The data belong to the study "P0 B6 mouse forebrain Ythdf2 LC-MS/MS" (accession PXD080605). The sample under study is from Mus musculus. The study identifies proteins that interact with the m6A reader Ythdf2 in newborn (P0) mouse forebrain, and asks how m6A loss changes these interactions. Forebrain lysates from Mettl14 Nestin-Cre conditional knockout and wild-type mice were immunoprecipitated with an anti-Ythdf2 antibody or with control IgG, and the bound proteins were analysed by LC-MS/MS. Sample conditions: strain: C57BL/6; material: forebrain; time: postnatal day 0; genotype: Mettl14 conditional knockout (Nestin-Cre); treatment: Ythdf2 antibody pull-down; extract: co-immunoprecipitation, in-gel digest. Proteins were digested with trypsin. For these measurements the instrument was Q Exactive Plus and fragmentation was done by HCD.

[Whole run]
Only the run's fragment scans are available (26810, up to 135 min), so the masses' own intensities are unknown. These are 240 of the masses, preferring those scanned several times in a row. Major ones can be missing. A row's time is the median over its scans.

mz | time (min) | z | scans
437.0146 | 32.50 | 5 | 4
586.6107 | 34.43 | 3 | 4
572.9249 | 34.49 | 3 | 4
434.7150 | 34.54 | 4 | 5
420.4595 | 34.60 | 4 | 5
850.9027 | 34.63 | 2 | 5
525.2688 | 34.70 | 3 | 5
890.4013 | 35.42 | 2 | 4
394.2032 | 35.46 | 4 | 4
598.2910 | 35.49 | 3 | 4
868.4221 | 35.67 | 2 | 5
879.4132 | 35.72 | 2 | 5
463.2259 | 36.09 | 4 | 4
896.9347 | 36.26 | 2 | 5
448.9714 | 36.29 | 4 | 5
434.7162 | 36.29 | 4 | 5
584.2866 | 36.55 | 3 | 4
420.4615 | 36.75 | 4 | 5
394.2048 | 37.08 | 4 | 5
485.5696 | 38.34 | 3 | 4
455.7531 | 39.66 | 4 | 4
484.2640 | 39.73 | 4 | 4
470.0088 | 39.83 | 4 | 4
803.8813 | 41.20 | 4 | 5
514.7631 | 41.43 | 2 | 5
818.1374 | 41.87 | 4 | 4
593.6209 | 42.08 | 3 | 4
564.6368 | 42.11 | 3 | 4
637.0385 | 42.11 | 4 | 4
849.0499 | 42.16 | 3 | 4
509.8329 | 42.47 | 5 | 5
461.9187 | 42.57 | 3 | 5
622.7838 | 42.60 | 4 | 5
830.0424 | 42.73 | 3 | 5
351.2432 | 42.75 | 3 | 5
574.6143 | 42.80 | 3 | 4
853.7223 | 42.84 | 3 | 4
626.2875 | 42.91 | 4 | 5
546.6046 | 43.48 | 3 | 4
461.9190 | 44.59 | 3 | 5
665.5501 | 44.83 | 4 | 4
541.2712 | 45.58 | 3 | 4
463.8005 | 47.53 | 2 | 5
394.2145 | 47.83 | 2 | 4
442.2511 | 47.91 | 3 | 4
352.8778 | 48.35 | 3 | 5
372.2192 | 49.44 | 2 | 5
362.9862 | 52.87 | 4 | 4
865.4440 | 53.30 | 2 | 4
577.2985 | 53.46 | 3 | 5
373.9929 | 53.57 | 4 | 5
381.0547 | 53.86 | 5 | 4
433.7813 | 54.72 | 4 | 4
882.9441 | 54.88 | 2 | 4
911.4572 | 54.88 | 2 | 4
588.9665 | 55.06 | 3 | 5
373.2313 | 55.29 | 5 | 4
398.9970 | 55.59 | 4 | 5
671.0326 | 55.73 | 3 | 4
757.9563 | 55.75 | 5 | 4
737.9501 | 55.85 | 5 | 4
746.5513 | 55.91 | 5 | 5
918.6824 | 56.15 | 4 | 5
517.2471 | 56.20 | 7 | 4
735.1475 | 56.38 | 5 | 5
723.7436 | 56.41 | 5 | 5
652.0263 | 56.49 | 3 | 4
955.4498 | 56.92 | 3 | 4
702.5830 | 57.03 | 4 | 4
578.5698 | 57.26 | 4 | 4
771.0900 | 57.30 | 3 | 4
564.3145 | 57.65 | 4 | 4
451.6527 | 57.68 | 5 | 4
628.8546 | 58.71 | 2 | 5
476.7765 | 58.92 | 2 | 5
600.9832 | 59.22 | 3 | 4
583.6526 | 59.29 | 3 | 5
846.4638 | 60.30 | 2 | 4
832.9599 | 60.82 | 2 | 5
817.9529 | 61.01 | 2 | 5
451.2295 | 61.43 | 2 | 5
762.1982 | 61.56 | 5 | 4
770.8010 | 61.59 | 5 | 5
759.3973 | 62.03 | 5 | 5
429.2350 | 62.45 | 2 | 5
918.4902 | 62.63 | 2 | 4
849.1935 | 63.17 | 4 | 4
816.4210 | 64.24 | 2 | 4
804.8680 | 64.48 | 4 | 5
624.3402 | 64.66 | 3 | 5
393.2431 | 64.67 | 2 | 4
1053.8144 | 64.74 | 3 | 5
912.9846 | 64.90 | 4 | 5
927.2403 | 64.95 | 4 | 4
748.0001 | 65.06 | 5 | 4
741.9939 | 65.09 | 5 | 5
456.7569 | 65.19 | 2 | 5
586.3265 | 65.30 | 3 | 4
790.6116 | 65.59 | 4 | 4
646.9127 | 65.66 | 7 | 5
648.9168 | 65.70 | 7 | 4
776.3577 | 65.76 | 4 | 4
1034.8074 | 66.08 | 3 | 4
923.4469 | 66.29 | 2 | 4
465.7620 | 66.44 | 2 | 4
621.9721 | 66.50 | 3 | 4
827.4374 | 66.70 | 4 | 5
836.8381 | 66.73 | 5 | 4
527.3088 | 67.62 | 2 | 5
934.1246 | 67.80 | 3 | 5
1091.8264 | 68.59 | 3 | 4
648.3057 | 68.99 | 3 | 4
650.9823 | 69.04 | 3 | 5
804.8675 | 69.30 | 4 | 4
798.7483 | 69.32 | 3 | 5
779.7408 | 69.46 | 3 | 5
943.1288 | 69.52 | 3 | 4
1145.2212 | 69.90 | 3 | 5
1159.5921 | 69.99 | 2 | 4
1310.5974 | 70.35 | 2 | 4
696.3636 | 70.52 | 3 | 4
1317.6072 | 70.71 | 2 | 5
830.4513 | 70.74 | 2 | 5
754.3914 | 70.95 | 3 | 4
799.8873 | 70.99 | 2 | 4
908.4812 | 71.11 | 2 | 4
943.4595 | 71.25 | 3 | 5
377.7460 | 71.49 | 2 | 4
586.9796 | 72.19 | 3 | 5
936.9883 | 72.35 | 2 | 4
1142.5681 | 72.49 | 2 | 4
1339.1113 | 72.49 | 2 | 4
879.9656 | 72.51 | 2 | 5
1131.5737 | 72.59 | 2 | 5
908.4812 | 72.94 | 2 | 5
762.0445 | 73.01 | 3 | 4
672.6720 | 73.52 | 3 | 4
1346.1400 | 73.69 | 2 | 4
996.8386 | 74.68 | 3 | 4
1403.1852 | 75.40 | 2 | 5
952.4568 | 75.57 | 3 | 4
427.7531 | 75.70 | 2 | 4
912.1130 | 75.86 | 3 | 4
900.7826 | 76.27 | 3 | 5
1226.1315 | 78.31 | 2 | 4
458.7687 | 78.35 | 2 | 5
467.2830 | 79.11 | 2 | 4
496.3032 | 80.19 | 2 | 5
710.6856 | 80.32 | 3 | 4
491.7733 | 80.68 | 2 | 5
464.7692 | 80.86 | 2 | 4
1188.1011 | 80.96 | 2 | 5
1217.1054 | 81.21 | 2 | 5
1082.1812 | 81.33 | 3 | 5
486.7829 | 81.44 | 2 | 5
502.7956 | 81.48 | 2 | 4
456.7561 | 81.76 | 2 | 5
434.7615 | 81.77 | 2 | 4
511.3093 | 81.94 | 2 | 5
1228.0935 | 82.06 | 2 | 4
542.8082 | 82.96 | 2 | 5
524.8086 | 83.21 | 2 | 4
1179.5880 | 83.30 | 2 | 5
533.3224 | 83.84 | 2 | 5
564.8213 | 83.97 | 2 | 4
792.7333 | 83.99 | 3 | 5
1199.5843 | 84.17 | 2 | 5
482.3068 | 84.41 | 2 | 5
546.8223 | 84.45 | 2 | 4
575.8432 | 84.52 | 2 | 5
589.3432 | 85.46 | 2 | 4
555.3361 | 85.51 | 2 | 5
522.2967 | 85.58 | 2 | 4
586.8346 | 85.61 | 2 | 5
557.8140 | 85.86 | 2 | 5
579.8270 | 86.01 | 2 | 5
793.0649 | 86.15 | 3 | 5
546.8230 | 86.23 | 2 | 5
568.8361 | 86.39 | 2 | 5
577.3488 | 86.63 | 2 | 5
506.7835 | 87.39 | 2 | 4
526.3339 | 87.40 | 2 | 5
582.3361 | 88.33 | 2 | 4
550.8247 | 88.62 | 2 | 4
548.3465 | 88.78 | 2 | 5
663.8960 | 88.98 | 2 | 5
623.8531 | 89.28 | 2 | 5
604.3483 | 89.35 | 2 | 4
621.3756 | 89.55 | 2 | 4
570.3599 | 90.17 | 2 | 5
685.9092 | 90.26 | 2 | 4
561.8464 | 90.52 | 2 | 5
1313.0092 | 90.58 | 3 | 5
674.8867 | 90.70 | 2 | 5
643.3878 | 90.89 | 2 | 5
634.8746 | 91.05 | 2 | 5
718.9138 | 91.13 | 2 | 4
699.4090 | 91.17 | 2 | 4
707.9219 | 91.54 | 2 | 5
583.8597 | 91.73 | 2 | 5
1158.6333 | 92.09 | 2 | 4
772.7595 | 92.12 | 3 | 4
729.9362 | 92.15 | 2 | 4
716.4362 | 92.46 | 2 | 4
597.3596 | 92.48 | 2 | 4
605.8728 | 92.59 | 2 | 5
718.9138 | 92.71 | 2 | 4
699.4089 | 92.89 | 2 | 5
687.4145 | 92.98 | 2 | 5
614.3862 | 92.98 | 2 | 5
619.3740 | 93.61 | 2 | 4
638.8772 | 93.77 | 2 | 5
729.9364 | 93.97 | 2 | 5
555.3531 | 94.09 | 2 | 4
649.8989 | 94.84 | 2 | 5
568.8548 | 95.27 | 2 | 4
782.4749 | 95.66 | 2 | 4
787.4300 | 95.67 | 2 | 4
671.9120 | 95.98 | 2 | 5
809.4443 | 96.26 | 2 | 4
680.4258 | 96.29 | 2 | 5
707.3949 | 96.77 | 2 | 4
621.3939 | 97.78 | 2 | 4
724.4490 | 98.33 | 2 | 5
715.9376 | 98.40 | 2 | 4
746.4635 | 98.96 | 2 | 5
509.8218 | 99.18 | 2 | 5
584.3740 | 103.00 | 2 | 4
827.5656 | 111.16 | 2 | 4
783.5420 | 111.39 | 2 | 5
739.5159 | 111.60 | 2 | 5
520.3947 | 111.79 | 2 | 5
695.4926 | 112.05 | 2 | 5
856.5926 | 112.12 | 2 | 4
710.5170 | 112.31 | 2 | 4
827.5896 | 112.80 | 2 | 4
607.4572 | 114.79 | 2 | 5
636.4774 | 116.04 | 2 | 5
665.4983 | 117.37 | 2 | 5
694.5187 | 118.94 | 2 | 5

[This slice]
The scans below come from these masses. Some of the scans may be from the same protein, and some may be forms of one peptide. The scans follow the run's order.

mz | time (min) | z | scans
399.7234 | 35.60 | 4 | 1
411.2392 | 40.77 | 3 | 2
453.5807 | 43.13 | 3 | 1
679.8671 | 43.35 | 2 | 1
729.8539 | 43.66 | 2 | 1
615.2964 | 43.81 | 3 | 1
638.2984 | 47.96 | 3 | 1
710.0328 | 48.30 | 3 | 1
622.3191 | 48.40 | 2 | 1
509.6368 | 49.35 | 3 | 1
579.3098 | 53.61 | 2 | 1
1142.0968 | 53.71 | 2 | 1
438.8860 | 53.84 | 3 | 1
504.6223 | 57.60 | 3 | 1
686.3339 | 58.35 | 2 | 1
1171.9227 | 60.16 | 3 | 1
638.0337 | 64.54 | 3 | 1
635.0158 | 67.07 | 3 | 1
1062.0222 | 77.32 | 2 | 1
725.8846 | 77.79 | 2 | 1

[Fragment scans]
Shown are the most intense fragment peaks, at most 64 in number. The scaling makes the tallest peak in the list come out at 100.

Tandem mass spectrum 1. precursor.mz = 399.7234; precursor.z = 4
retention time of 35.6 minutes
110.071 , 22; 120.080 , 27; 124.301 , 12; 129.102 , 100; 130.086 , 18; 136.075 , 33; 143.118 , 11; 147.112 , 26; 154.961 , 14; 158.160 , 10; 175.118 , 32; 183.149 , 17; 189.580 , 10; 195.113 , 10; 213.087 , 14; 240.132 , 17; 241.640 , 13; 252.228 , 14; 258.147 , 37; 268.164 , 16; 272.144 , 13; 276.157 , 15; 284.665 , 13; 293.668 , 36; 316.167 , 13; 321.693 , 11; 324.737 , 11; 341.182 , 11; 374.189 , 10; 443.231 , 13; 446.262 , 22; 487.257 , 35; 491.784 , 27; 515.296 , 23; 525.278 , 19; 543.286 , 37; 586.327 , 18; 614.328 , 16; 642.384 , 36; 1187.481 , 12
Putative peptide: ALRDSAPDKPVAVEK
Estimated probability: 0.90
Protein: Histone-lysine N-methyltransferase EHMT1 (Ehmt1, Q5DW34)
Interpreted peaks: 147.112 y1, 276.157 y2, 446.262 y4, 642.384 y6, 321.693 y6^2+, 491.784 y9^2+, 543.286 b5, 272.144 b5^2+, 614.328 b6, 129.102 y1-18, 130.086 y1-17, 258.147 y2-18, 525.278 b5-18, 515.296 a5, 268.164 internal PVA, 341.182 internal PDK

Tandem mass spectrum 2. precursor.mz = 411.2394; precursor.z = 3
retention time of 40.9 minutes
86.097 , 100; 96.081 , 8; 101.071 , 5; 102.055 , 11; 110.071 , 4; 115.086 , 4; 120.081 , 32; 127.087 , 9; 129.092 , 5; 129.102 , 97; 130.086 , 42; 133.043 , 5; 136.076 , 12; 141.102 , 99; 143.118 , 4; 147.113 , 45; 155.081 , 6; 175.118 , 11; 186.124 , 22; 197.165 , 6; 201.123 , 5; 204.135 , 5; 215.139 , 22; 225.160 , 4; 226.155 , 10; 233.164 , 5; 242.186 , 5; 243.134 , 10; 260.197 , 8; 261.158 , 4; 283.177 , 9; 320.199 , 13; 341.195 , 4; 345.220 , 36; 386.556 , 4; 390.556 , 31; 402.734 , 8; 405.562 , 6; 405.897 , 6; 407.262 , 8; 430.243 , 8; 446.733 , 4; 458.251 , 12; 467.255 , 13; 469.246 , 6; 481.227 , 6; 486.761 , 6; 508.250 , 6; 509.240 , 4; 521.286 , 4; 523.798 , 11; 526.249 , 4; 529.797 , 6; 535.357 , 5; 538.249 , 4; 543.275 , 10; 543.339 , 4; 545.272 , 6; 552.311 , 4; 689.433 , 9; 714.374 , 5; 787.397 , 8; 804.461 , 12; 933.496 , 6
Putative peptide: [Carbamidomethyl]-KLEDGPKFLK
Estimated probability: 0.75
Lower-ranked matches: K[Carbamidomethyl]LEDGPKFLK - 0.15
The site of the modification is ambiguous.
Protein: Elongation factor 1-alpha 1 (Eef1a1, P10126)
Interpreted peaks (first sequence): 147.113 y1, 260.197 y2, 407.262 y3, 204.135 y3^2+, 535.357 y4, 689.433 y6, 345.220 y6^2+, 804.461 y7, 402.734 y7^2+, 933.496 y8, 467.255 y8^2+, 523.798 y9^2+, 186.124 b1, 543.275 b4, 486.761 b8^2+, 129.102 y1-18, 130.086 y1-17, 242.186 y2-18, 458.251 y8-18^2+, 141.102 b2-18^2+, 526.249 b4-17, 405.562 precursor-17^3+, 127.087 internal GP-28, 155.081 internal GP, 215.139 internal LE-28, 226.155 internal PK, 233.164 internal FL-28, 243.134 internal LE, 261.158 internal FL, 283.177 internal GPK, 430.243 internal GPKF, 86.097 imm(L/I), 102.055 imm(E), 120.081 imm(F), 405.897 precursor-17^3+ M+1

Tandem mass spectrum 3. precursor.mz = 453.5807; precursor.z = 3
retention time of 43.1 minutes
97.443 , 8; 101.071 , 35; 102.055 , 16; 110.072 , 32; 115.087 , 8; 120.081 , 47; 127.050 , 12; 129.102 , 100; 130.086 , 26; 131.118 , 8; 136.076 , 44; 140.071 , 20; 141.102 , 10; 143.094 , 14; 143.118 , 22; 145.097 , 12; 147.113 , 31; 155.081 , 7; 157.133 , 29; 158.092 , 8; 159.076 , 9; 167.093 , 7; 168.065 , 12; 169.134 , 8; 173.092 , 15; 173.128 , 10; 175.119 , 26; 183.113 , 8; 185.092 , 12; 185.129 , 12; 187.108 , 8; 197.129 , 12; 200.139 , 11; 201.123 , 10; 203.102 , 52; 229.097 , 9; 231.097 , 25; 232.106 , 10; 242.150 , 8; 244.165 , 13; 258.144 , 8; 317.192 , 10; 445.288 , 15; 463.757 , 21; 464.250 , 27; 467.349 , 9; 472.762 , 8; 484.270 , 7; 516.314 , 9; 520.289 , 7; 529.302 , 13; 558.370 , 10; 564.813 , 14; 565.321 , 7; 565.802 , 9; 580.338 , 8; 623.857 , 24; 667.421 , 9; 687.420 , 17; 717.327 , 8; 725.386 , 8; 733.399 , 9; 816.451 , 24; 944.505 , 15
Putative peptide: TEALQEELKAAR
Estimated probability: 0.99
Protein: Microtubule cross-linking factor 3 (Mtcl3, Q6NZL0)
Interpreted peaks: 175.119 y1, 317.192 y3, 445.288 y4, 558.370 y5, 687.420 y6, 816.451 y7, 944.505 y8, 472.762 y8^2+, 529.302 y9^2+, 564.813 y10^2+, 231.097 b2, 158.092 y1-17, 463.757 y8-18^2+, 464.250 y8-17^2+, 520.289 y9-18^2+, 203.102 a2, 101.071 imm(Q), 102.055 imm(E)

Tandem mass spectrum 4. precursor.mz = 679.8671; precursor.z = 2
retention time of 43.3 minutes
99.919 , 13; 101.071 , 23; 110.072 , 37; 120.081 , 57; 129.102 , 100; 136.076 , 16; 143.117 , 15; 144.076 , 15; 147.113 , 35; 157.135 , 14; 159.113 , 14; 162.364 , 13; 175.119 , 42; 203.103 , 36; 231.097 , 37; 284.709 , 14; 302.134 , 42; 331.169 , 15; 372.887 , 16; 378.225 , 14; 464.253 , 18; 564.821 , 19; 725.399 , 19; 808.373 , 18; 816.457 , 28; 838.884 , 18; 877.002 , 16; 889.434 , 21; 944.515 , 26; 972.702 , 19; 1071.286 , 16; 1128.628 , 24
Same neutral mass as scan 3, in a different charge state and at about the same time. Recurring here: that scan's b2, y1, y7, y8 and y10^2+.
Putative peptide: TEALQEELKAAR
Estimated probability: 0.90
Protein: Microtubule cross-linking factor 3 (Mtcl3, Q6NZL0)
Interpreted peaks: 175.119 y1, 816.457 y7, 944.515 y8, 1128.628 y10, 564.821 y10^2+, 231.097 b2, 302.134 b3, 203.103 a2, 101.071 imm(Q)

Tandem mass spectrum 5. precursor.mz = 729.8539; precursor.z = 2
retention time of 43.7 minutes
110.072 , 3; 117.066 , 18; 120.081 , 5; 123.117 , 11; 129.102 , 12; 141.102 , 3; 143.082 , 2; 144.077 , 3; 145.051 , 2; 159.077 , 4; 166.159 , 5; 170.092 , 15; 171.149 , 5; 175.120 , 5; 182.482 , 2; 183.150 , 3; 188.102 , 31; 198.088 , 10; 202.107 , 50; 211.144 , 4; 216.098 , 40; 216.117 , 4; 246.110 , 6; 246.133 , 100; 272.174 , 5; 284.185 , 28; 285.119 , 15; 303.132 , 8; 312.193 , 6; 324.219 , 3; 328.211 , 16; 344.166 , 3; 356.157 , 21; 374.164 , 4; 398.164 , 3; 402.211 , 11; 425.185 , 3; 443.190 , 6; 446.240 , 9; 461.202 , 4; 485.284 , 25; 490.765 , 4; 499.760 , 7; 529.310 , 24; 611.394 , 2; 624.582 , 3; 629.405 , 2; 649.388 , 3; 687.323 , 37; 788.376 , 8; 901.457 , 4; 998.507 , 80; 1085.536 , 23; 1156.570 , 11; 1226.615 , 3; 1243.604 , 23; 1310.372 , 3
Putative peptide: [Carbamidomethyl]-SASASPLTPC[Carbamidomethyl]SAPR
Estimated probability: 0.60
Lower-ranked matches: something unlisted - 0.40
Protein: MAP7 domain-containing protein 1 (Map7d1, A2AJI0), if the peptide is right
Interpreted peaks: 175.120 y1, 272.174 y2, 687.323 y6, 788.376 y7, 901.457 y8, 998.507 y9, 499.760 y9^2+, 1085.536 y10, 1156.570 y11, 1243.604 y12, 216.098 b2, 303.132 b3, 374.164 b4, 461.202 b5, 198.088 b2-18, 285.119 b3-18, 356.157 b4-18, 443.190 b5-18, 117.066 a1, 188.102 a2, 159.077 internal AS, 183.150 internal PL-28, 211.144 internal PL, 246.110 internal SAS, 312.193 internal PLT

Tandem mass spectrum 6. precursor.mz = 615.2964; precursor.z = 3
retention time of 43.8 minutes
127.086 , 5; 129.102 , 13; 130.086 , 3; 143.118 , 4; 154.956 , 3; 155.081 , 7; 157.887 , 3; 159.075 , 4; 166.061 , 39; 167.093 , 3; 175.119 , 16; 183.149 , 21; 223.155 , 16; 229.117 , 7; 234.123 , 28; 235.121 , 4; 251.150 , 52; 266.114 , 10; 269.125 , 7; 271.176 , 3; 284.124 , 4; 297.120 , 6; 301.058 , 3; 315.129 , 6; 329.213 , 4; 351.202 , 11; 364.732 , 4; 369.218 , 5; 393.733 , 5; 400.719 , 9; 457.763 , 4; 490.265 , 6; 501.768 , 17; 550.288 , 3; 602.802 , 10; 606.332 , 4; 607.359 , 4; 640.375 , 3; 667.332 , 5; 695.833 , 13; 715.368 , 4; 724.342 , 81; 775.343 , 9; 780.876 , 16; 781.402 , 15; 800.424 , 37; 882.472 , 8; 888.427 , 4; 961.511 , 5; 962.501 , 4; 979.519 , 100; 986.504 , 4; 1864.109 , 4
Putative peptide: EGPIGGESDSEEVRNIR
Estimated probability: 0.99
Protein: Microtubule cross-linking factor 3 (Mtcl3, Q6NZL0)
Interpreted peaks: 175.119 y1, 329.213 y5^2+, 393.733 y6^2+, 501.768 y8^2+, 602.802 y10^2+, 667.332 y11^2+, 695.833 y12^2+, 724.342 y13^2+, 780.876 y14^2+, 284.124 b3, 271.176 y2-17, 550.288 y9-18^2+, 266.114 b3-18, 159.075 a2

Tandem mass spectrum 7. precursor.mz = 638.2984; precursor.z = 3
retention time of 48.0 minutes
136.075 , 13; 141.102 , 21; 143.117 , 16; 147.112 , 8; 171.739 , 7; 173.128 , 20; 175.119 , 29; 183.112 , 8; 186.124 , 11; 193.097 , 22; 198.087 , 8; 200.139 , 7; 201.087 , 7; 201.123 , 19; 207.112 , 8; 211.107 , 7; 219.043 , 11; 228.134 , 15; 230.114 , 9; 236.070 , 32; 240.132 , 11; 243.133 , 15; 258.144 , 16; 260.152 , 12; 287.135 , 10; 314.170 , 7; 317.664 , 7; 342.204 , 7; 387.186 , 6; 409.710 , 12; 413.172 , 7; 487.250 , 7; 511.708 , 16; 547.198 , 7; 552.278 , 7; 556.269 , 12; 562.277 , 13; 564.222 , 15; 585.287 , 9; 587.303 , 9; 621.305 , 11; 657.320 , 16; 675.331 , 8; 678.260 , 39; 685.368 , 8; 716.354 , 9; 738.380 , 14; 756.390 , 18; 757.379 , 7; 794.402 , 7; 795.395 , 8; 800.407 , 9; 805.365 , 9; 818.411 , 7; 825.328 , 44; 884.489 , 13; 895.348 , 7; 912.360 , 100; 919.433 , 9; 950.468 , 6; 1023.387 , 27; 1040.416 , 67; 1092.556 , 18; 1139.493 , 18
Putative peptide: VTQGTTSVVQSFNRGD[Carbamidomethyl]C[Carbamidomethyl]
Estimated probability: 0.70
Lower-ranked matches: something unlisted - 0.30
Interpreted peaks: 564.222 y4, 678.260 y5, 825.328 y6, 413.172 y6^2+, 912.360 y7, 1040.416 y8, 1139.493 y9, 201.123 b2, 487.250 b5, 675.331 b7, 547.198 y4-17, 1023.387 y8-17, 511.708 y8-18^2+, 183.112 b2-18, 657.320 b7-18, 756.390 b8-18, 757.379 b8-17, 173.128 a2, 200.139 internal VQ-28, 228.134 internal VQ, 230.114 internal TQ, 287.135 internal TQG

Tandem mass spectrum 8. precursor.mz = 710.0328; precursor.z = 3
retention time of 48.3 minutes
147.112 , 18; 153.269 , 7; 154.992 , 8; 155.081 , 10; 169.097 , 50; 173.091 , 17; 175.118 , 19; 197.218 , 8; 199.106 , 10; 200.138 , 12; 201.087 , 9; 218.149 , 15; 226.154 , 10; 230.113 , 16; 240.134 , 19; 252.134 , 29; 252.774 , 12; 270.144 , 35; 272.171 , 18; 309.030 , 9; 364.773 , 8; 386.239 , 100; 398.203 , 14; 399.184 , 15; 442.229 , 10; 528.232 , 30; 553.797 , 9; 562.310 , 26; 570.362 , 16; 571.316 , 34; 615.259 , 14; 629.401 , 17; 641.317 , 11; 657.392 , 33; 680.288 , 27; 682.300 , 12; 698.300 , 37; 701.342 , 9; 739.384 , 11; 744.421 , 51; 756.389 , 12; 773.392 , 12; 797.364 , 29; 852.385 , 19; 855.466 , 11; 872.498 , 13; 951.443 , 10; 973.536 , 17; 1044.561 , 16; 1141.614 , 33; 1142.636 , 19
Putative peptide: ATPATEESTVPATQSSALPAAK
Estimated probability: 0.99
Protein: CaM kinase-like vesicle-associated protein (Camkv, Q3UHL1)
Interpreted peaks: 147.112 y1, 218.149 y2, 386.239 y4, 570.362 y6, 657.392 y7, 744.421 y8, 973.536 y10, 1044.561 y11, 1141.614 y12, 571.316 y12^2+, 173.091 b2, 270.144 b3, 442.229 b5, 200.138 y2-18, 855.466 y9-17, 562.310 y12-18^2+, 155.081 b2-18, 252.134 b3-18, 682.300 b7-18, 169.097 internal PA, 199.106 internal TP, 230.113 internal TQ, 240.134 internal PAA, 398.203 internal PATQ, 399.184 internal PATE, 528.232 internal PATEE, 615.259 internal PATEES

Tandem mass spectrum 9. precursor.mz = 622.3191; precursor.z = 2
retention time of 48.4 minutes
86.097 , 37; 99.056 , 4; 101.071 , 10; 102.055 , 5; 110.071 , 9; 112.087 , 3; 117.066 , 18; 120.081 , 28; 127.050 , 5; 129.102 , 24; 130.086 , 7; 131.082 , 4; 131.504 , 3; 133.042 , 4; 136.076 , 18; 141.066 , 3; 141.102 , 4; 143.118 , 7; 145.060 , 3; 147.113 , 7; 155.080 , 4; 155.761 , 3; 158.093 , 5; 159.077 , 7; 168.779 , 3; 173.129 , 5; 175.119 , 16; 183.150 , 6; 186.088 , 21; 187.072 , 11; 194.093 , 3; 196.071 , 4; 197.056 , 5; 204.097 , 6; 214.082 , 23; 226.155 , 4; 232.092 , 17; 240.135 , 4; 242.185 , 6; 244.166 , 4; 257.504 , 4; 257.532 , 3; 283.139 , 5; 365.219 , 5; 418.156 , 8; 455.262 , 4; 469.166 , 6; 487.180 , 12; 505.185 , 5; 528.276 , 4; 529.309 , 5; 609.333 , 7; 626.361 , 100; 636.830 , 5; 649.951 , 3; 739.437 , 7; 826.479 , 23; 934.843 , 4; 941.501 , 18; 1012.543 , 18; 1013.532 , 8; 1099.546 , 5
Putative peptide: [Carbamidomethyl]-SSADSLPGPISR
Estimated probability: 0.90
Protein: Nuclear receptor coactivator 5 (Ncoa5, Q91W39)
Interpreted peaks: 175.119 y1, 529.309 y5, 626.361 y6, 739.437 y7, 826.479 y8, 941.501 y9, 1012.543 y10, 145.060 b1, 232.092 b2, 418.156 b4, 505.185 b5, 158.093 y1-17, 455.262 y4-17, 609.333 y6-17, 214.082 b2-18, 487.180 b5-18, 117.066 a1, 204.097 a2, 131.082 internal SA-28, 141.066 internal SA-18, 155.080 internal PG, 159.077 internal SA, 187.072 internal AD, 365.219 internal LPGP, 86.097 imm(L/I), 112.087 imm(R-17)

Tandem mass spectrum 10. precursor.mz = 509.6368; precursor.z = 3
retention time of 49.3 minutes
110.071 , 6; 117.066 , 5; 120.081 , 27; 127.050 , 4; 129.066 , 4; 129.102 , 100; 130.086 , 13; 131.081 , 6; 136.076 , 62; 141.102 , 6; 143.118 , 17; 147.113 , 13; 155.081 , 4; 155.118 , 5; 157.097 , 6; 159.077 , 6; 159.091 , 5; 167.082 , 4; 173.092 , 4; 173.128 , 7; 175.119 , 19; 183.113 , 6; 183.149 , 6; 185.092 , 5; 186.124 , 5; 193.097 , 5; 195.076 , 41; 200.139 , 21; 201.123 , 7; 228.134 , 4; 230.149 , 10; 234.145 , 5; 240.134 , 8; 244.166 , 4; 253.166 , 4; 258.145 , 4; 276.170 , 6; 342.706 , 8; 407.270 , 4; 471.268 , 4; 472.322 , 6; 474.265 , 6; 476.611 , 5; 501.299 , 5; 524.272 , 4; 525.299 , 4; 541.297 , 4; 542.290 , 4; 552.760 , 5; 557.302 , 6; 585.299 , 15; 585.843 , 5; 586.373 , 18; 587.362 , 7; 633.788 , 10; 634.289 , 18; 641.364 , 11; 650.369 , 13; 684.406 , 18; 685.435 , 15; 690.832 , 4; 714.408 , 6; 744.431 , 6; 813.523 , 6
Putative peptide: VKEDLEKVNAILR
Estimated probability: 0.99
Protein: Ankyrin-2 (Ank2, Q8C8R3)
Interpreted peaks: 175.119 y1, 472.322 y4, 586.373 y5, 685.435 y6, 813.523 y7, 407.270 y7^2+, 585.843 y10^2+, 650.369 y11^2+, 714.408 y12^2+, 476.611 y12^3+, 471.268 b8^2+, 641.364 y11-18^2+

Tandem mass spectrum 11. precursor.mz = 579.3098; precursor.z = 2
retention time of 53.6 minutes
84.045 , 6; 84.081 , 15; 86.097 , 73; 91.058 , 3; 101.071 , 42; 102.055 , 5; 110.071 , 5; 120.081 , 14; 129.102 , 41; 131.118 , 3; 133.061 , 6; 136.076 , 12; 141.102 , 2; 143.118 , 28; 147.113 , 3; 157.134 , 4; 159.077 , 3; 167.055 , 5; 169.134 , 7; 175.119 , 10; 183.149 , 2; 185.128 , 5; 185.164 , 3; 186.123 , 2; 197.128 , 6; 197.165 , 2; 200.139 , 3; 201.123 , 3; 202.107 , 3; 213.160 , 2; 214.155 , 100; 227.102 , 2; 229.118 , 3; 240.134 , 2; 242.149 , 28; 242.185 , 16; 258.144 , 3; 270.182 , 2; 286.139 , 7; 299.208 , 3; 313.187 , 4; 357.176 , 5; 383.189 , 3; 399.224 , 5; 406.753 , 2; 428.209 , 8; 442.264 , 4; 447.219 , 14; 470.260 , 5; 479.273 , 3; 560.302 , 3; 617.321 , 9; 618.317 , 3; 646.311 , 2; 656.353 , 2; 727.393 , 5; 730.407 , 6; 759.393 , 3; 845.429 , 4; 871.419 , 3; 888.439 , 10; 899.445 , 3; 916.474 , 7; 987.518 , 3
Putative peptide: [Carbamidomethyl]-IVELEVENR
Estimated probability: 0.50
Lower-ranked matches: something unlisted - 0.50
Protein: Microtubule cross-linking factor 3 (Mtcl3, Q6NZL0) (or a close relative), if the peptide is right
Interpreted peaks: 175.119 y1, 646.311 y5, 759.393 y6, 888.439 y7, 987.518 y8, 270.182 b2, 399.224 b3, 871.419 y7-17, 143.118 a1, 242.185 a2, 84.045 imm(E-18), 86.097 imm(L/I), 102.055 imm(E)

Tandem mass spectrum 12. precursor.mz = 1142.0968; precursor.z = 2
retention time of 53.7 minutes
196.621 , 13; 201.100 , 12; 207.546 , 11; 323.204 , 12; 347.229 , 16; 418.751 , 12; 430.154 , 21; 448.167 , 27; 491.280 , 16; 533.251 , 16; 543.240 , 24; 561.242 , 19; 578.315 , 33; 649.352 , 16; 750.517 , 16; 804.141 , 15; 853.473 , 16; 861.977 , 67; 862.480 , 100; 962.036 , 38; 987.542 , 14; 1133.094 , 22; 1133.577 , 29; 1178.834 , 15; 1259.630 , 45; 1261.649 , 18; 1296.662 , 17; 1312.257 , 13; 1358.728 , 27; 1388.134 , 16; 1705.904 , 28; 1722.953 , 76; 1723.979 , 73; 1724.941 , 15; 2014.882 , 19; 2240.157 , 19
Putative peptide: SSADSLPGPISRQPLGAASGSSLK
Estimated probability: 0.90
Protein: Nuclear receptor coactivator 5 (Ncoa5, Q91W39)
Interpreted peaks: 347.229 y3, 491.280 y5, 578.315 y6, 649.352 y7, 987.542 y11, 1358.728 y14, 1722.953 y18, 861.977 y18^2+, 962.036 y20^2+, 448.167 b5, 561.242 b6, 1296.662 b13, 1705.904 b18, 853.473 y18-17^2+, 430.154 b5-18, 543.240 b6-18, 1133.094 precursor-18^2+, 1133.577 precursor-17^2+, 862.480 y18^2+ M+1

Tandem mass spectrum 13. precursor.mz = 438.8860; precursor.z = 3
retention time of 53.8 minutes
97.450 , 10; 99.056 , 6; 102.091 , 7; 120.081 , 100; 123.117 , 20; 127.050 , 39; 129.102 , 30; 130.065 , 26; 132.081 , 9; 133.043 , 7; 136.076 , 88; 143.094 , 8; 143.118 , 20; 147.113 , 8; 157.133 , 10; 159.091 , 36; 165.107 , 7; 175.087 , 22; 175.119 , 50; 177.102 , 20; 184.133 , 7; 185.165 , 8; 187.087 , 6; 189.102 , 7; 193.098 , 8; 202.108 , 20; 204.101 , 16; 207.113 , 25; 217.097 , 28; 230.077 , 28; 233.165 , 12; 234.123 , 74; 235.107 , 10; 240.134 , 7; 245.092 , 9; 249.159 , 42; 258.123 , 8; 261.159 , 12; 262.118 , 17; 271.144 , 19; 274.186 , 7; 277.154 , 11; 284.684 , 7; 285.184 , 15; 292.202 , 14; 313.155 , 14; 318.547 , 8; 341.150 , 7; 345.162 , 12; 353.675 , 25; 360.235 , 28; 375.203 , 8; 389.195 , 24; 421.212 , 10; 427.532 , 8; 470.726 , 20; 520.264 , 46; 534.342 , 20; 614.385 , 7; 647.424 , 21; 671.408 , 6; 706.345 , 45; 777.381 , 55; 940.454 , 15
Putative peptide: NFLYAWC[Carbamidomethyl]GKR
Estimated probability: 0.99
Protein: ATP-dependent RNA helicase A (Dhx9, O70133)
Interpreted peaks: 175.119 y1, 360.235 y3, 520.264 y4, 706.345 y5, 353.675 y5^2+, 777.381 y6, 389.195 y6^2+, 470.726 y7^2+, 262.118 b2, 375.203 b3, 345.162 y5-17^2+, 245.092 b2-17, 234.123 a2, 207.113 internal YA-28, 233.165 internal FL-28, 235.107 internal YA, 249.159 internal LY-28, 258.123 internal AW, 261.159 internal FL, 277.154 internal LY, 120.081 imm(F), 133.043 imm(C(cam)), 136.076 imm(Y), 159.091 imm(W)

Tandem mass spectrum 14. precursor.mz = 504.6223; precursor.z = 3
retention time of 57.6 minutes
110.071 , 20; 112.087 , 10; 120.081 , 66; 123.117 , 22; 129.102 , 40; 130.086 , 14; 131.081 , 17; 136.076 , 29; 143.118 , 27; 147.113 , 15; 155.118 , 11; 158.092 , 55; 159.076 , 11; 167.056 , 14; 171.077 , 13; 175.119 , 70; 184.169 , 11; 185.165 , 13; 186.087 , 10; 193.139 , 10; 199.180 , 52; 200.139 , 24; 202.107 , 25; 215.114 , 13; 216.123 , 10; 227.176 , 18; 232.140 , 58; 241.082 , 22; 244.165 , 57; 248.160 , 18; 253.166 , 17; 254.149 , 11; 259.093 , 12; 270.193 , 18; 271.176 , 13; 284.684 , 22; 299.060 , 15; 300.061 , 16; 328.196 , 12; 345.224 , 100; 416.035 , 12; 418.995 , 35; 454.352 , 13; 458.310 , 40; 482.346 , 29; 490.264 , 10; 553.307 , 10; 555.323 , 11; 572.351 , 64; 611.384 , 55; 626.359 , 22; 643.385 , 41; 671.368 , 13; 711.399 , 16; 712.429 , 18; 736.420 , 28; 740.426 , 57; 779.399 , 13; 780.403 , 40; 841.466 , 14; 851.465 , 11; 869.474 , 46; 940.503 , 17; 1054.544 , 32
Putative peptide: LRLVEEEANILGR
Estimated probability: 0.99
Protein: Microtubule cross-linking factor 3 (Mtcl3, Q6NZL0)
Interpreted peaks: 175.119 y1, 232.140 y2, 345.224 y3, 458.310 y4, 572.351 y5, 643.385 y6, 270.193 b2, 482.346 b4, 611.384 b5, 740.426 b6, 869.474 b7, 940.503 b8, 1054.544 b9, 158.092 y1-17, 215.114 y2-17, 328.196 y3-17, 555.323 y5-17, 626.359 y6-17, 253.166 b2-17, 851.465 b7-18, 454.352 a4, 712.429 a6, 186.087 internal AN, 199.180 internal IL-28, 227.176 internal IL, 241.082 internal EE-18, 259.093 internal EE, 112.087 imm(R-17)

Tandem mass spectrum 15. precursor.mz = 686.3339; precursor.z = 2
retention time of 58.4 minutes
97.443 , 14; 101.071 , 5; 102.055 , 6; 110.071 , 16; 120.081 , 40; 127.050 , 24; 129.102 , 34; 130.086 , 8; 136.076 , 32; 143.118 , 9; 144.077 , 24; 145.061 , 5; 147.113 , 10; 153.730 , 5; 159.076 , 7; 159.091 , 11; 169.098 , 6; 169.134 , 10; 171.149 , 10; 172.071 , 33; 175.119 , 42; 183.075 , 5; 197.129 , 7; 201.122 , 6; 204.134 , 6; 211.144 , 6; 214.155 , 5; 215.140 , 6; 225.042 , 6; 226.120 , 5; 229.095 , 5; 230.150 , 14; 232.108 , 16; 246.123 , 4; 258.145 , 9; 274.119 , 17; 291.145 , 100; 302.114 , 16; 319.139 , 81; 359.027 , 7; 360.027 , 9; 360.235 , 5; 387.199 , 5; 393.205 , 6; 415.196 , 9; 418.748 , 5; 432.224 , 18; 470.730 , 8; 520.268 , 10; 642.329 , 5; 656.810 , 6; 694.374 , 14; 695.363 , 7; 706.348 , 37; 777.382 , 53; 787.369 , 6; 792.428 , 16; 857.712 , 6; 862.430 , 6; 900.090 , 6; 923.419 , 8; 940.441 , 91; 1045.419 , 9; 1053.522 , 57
Against scan 13, this peptide measures about 57.02 Da heavier. Shared peaks include scan 13's y1, y3, y4, y5, y6 and y7^2+. Moved by the same mass: that scan's b2 to 319.139, b3 to 432.224.
Putative peptide: [Carbamidomethyl]-NFLYAWC[Carbamidomethyl]GKR
Estimated probability: 0.80
Lower-ranked matches: something unlisted - 0.20
Protein: ATP-dependent RNA helicase A (Dhx9, O70133), if the peptide is right
Interpreted peaks: 175.119 y1, 360.235 y3, 520.268 y4, 706.348 y5, 777.382 y6, 940.441 y7, 470.730 y7^2+, 1053.522 y8, 172.071 b1, 319.139 b2, 432.224 b3, 923.419 y7-17, 302.114 b2-17, 415.196 b3-17, 144.077 a1, 291.145 a2, 120.081 imm(F), 136.076 imm(Y), 159.091 imm(W)

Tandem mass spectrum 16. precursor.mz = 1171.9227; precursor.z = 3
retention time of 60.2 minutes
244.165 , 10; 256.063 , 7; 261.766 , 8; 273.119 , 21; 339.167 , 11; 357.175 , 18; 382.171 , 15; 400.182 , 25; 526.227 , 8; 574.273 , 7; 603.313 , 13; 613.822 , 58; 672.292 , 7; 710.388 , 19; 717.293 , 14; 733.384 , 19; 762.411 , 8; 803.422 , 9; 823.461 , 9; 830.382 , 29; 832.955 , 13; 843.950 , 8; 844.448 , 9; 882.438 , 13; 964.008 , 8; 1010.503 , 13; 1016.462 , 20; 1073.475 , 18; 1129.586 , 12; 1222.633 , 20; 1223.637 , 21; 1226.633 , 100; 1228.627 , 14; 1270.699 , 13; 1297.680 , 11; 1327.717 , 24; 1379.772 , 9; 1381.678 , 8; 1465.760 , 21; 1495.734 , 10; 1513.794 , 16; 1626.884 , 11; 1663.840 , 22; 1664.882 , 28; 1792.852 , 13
Putative peptide: [Carbamidomethyl]-SQPSSQPLQSGQVLPSATPTPAAPPTSQQELQAK
Estimated probability: 0.40
Lower-ranked matches: something unlisted - 0.60
Protein: Nuclear receptor coactivator 5 (Ncoa5, Q91W39), if the peptide is right
Interpreted peaks: 844.448 y7, 1129.586 y10, 1226.633 y11, 613.822 y11^2+, 1297.680 y12, 1465.760 y14, 733.384 y14^2+, 1663.840 y16, 273.119 b2, 672.292 b6, 882.438 b8, 1010.503 b9, 1381.678 b13, 526.227 b5-18, 357.175 internal PSAT, 400.182 internal QPSS

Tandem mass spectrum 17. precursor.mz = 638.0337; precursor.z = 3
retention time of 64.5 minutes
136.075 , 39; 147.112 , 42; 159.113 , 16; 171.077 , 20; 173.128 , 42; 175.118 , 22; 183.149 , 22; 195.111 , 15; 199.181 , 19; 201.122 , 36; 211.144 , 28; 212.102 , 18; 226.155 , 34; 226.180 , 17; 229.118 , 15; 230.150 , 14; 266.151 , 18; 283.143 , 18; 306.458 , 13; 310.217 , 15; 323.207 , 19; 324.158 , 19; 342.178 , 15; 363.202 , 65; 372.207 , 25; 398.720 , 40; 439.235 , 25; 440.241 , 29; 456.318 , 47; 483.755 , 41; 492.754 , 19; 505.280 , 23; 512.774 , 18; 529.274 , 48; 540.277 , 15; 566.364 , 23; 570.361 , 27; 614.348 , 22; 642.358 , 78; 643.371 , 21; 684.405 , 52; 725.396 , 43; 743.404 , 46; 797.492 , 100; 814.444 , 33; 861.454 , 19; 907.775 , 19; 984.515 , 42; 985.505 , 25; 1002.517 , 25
Putative peptide: [Carbamidomethyl]-RESVLTATSILNNPIVK
Estimated probability: 0.50
Lower-ranked matches: RE[Carbamidomethyl]SVLTATSILNNPIVK - 0.15; something unlisted - 0.35
The site of the modification is ambiguous.
Protein: DBIRD complex subunit ZNF326 (Znf326, O88291), if the peptide is right
Interpreted peaks (first sequence): 147.112 y1, 456.318 y4, 570.361 y5, 684.405 y6, 797.492 y7, 529.274 b4, 642.358 b5, 743.404 b6, 372.207 b6^2+, 814.444 b7, 1002.517 b9, 725.396 b6-18, 363.202 b6-18^2+, 398.720 b7-18^2+, 984.515 b9-18, 985.505 b9-17, 173.128 internal SI-28, 183.149 internal PI-28, 201.122 internal SI, 211.144 internal PI, 212.102 internal NP, 342.178 internal LNN

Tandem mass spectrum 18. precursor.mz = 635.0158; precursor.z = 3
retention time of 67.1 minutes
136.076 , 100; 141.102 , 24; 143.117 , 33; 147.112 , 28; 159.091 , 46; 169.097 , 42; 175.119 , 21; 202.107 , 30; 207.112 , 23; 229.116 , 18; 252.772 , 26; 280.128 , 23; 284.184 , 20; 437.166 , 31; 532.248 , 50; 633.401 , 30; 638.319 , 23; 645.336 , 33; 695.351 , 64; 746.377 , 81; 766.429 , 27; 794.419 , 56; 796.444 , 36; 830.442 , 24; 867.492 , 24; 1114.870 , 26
Putative peptide: [Gln->pyro-Glu]-QLYHLGVIEAYSGLTKK
Estimated probability: 0.90
Protein: ATP-dependent RNA helicase A (Dhx9, O70133)
Interpreted peaks: 147.112 y1, 633.401 y6, 796.444 y7, 867.492 y8, 695.351 b6, 794.419 b7, 207.112 b2-18, 766.429 a7, 136.076 imm(Y)

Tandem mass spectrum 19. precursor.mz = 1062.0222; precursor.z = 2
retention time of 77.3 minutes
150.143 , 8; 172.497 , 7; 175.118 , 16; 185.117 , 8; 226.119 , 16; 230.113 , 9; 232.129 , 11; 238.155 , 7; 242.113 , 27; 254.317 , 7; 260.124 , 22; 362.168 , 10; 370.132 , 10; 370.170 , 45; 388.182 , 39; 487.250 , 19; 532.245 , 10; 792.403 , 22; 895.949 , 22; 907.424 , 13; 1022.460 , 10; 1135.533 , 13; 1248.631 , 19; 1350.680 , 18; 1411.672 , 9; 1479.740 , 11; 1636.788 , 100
Putative peptide: [Carbamidomethyl]-TTQVPQYILDDFIQNDR
Estimated probability: 0.75
Lower-ranked matches: something unlisted - 0.25
Protein: ATP-dependent RNA helicase A (Dhx9, O70133), if the peptide is right
Interpreted peaks: 175.118 y1, 532.245 y4, 792.403 y6, 907.424 y7, 1022.460 y8, 1135.533 y9, 1248.631 y10, 1411.672 y11, 1636.788 y13, 260.124 b2, 388.182 b3, 487.250 b4, 242.113 b2-18, 370.170 b3-18, 232.129 a2, 226.119 internal PQ, 230.113 internal TQ

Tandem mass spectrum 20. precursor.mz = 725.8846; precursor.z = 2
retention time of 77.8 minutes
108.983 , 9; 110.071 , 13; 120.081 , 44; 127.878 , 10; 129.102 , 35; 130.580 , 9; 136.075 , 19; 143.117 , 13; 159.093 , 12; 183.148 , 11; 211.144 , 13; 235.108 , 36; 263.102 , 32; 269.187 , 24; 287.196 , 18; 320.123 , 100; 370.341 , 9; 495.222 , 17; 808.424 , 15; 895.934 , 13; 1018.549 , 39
Putative peptide: DFGLPLTVLSC[Carbamidomethyl]TK
Estimated probability: 0.90
Protein: Cytosolic carboxypeptidase 1 (Agtpbp1, Q641K1)
Interpreted peaks: 495.222 y4, 808.424 y7, 1018.549 y9, 263.102 b2, 320.123 b3, 129.102 y1-18, 235.108 a2, 183.148 internal LP-28, 211.144 internal LP, 120.081 imm(F)

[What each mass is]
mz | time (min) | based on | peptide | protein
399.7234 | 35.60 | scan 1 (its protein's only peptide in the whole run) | ALRDSAPDKPVAVEK | Ehmt1 (rests on one peptide)
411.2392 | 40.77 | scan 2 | [Carbamidomethyl]-KLEDGPKFLK (site uncertain) | Eef1a1
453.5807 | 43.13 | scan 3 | TEALQEELKAAR | Mtcl3
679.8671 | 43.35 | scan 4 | TEALQEELKAAR | Mtcl3
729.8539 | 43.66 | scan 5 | [Carbamidomethyl]-SASASPLTPC[Carbamidomethyl]SAPR (uncertain) | Map7d1, if the peptide is right
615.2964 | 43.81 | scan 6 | EGPIGGESDSEEVRNIR | Mtcl3
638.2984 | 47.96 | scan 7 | VTQGTTSVVQSFNRGD[Carbamidomethyl]C[Carbamidomethyl] (uncertain) | -
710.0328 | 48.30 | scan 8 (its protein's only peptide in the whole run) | ATPATEESTVPATQSSALPAAK | Camkv (rests on one peptide)
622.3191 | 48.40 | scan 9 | [Carbamidomethyl]-SSADSLPGPISR | Ncoa5
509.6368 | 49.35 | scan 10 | VKEDLEKVNAILR | Ank2
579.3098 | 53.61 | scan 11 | [Carbamidomethyl]-IVELEVENR (only a guess) | Mtcl3 (or a close relative), if the peptide is right
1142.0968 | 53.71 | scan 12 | SSADSLPGPISRQPLGAASGSSLK | Ncoa5
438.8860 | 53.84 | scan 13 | NFLYAWC[Carbamidomethyl]GKR | Dhx9
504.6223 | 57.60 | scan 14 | LRLVEEEANILGR | Mtcl3
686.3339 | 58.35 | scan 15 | [Carbamidomethyl]-NFLYAWC[Carbamidomethyl]GKR (uncertain) | Dhx9, if the peptide is right
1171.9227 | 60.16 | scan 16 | [Carbamidomethyl]-SQPSSQPLQSGQVLPSATPTPAAPPTSQQELQAK (only a guess) | Ncoa5, if the peptide is right
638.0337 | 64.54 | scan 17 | [Carbamidomethyl]-RESVLTATSILNNPIVK (uncertain) | Znf326, if the peptide is right
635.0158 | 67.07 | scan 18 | [Gln->pyro-Glu]-QLYHLGVIEAYSGLTKK | Dhx9
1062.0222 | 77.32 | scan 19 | [Carbamidomethyl]-TTQVPQYILDDFIQNDR (uncertain) | Dhx9, if the peptide is right
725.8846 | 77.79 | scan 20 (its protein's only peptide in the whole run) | DFGLPLTVLSC[Carbamidomethyl]TK | Agtpbp1 (rests on one peptide)

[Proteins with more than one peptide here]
- Scans 3, 4, 6 and 14: 3 peptides of Microtubule cross-linking factor 3 (Mtcl3, Q6NZL0). These scans cover residues 589-601, 696-707 and 772-788 of its 945 residues. Scan 11 may belong here too.
- Scans 9 and 12: 2 peptides of Nuclear receptor coactivator 5 (Ncoa5, Q91W39). These scans cover residues 377-400 of its 579 residues. Scan 16 may belong here too.
- Scans 13 and 18: 2 peptides of ATP-dependent RNA helicase A (Dhx9, O70133). These scans cover residues 6-15 and 251-267 of its 1380 residues. Scans 15 and 19 may belong here too.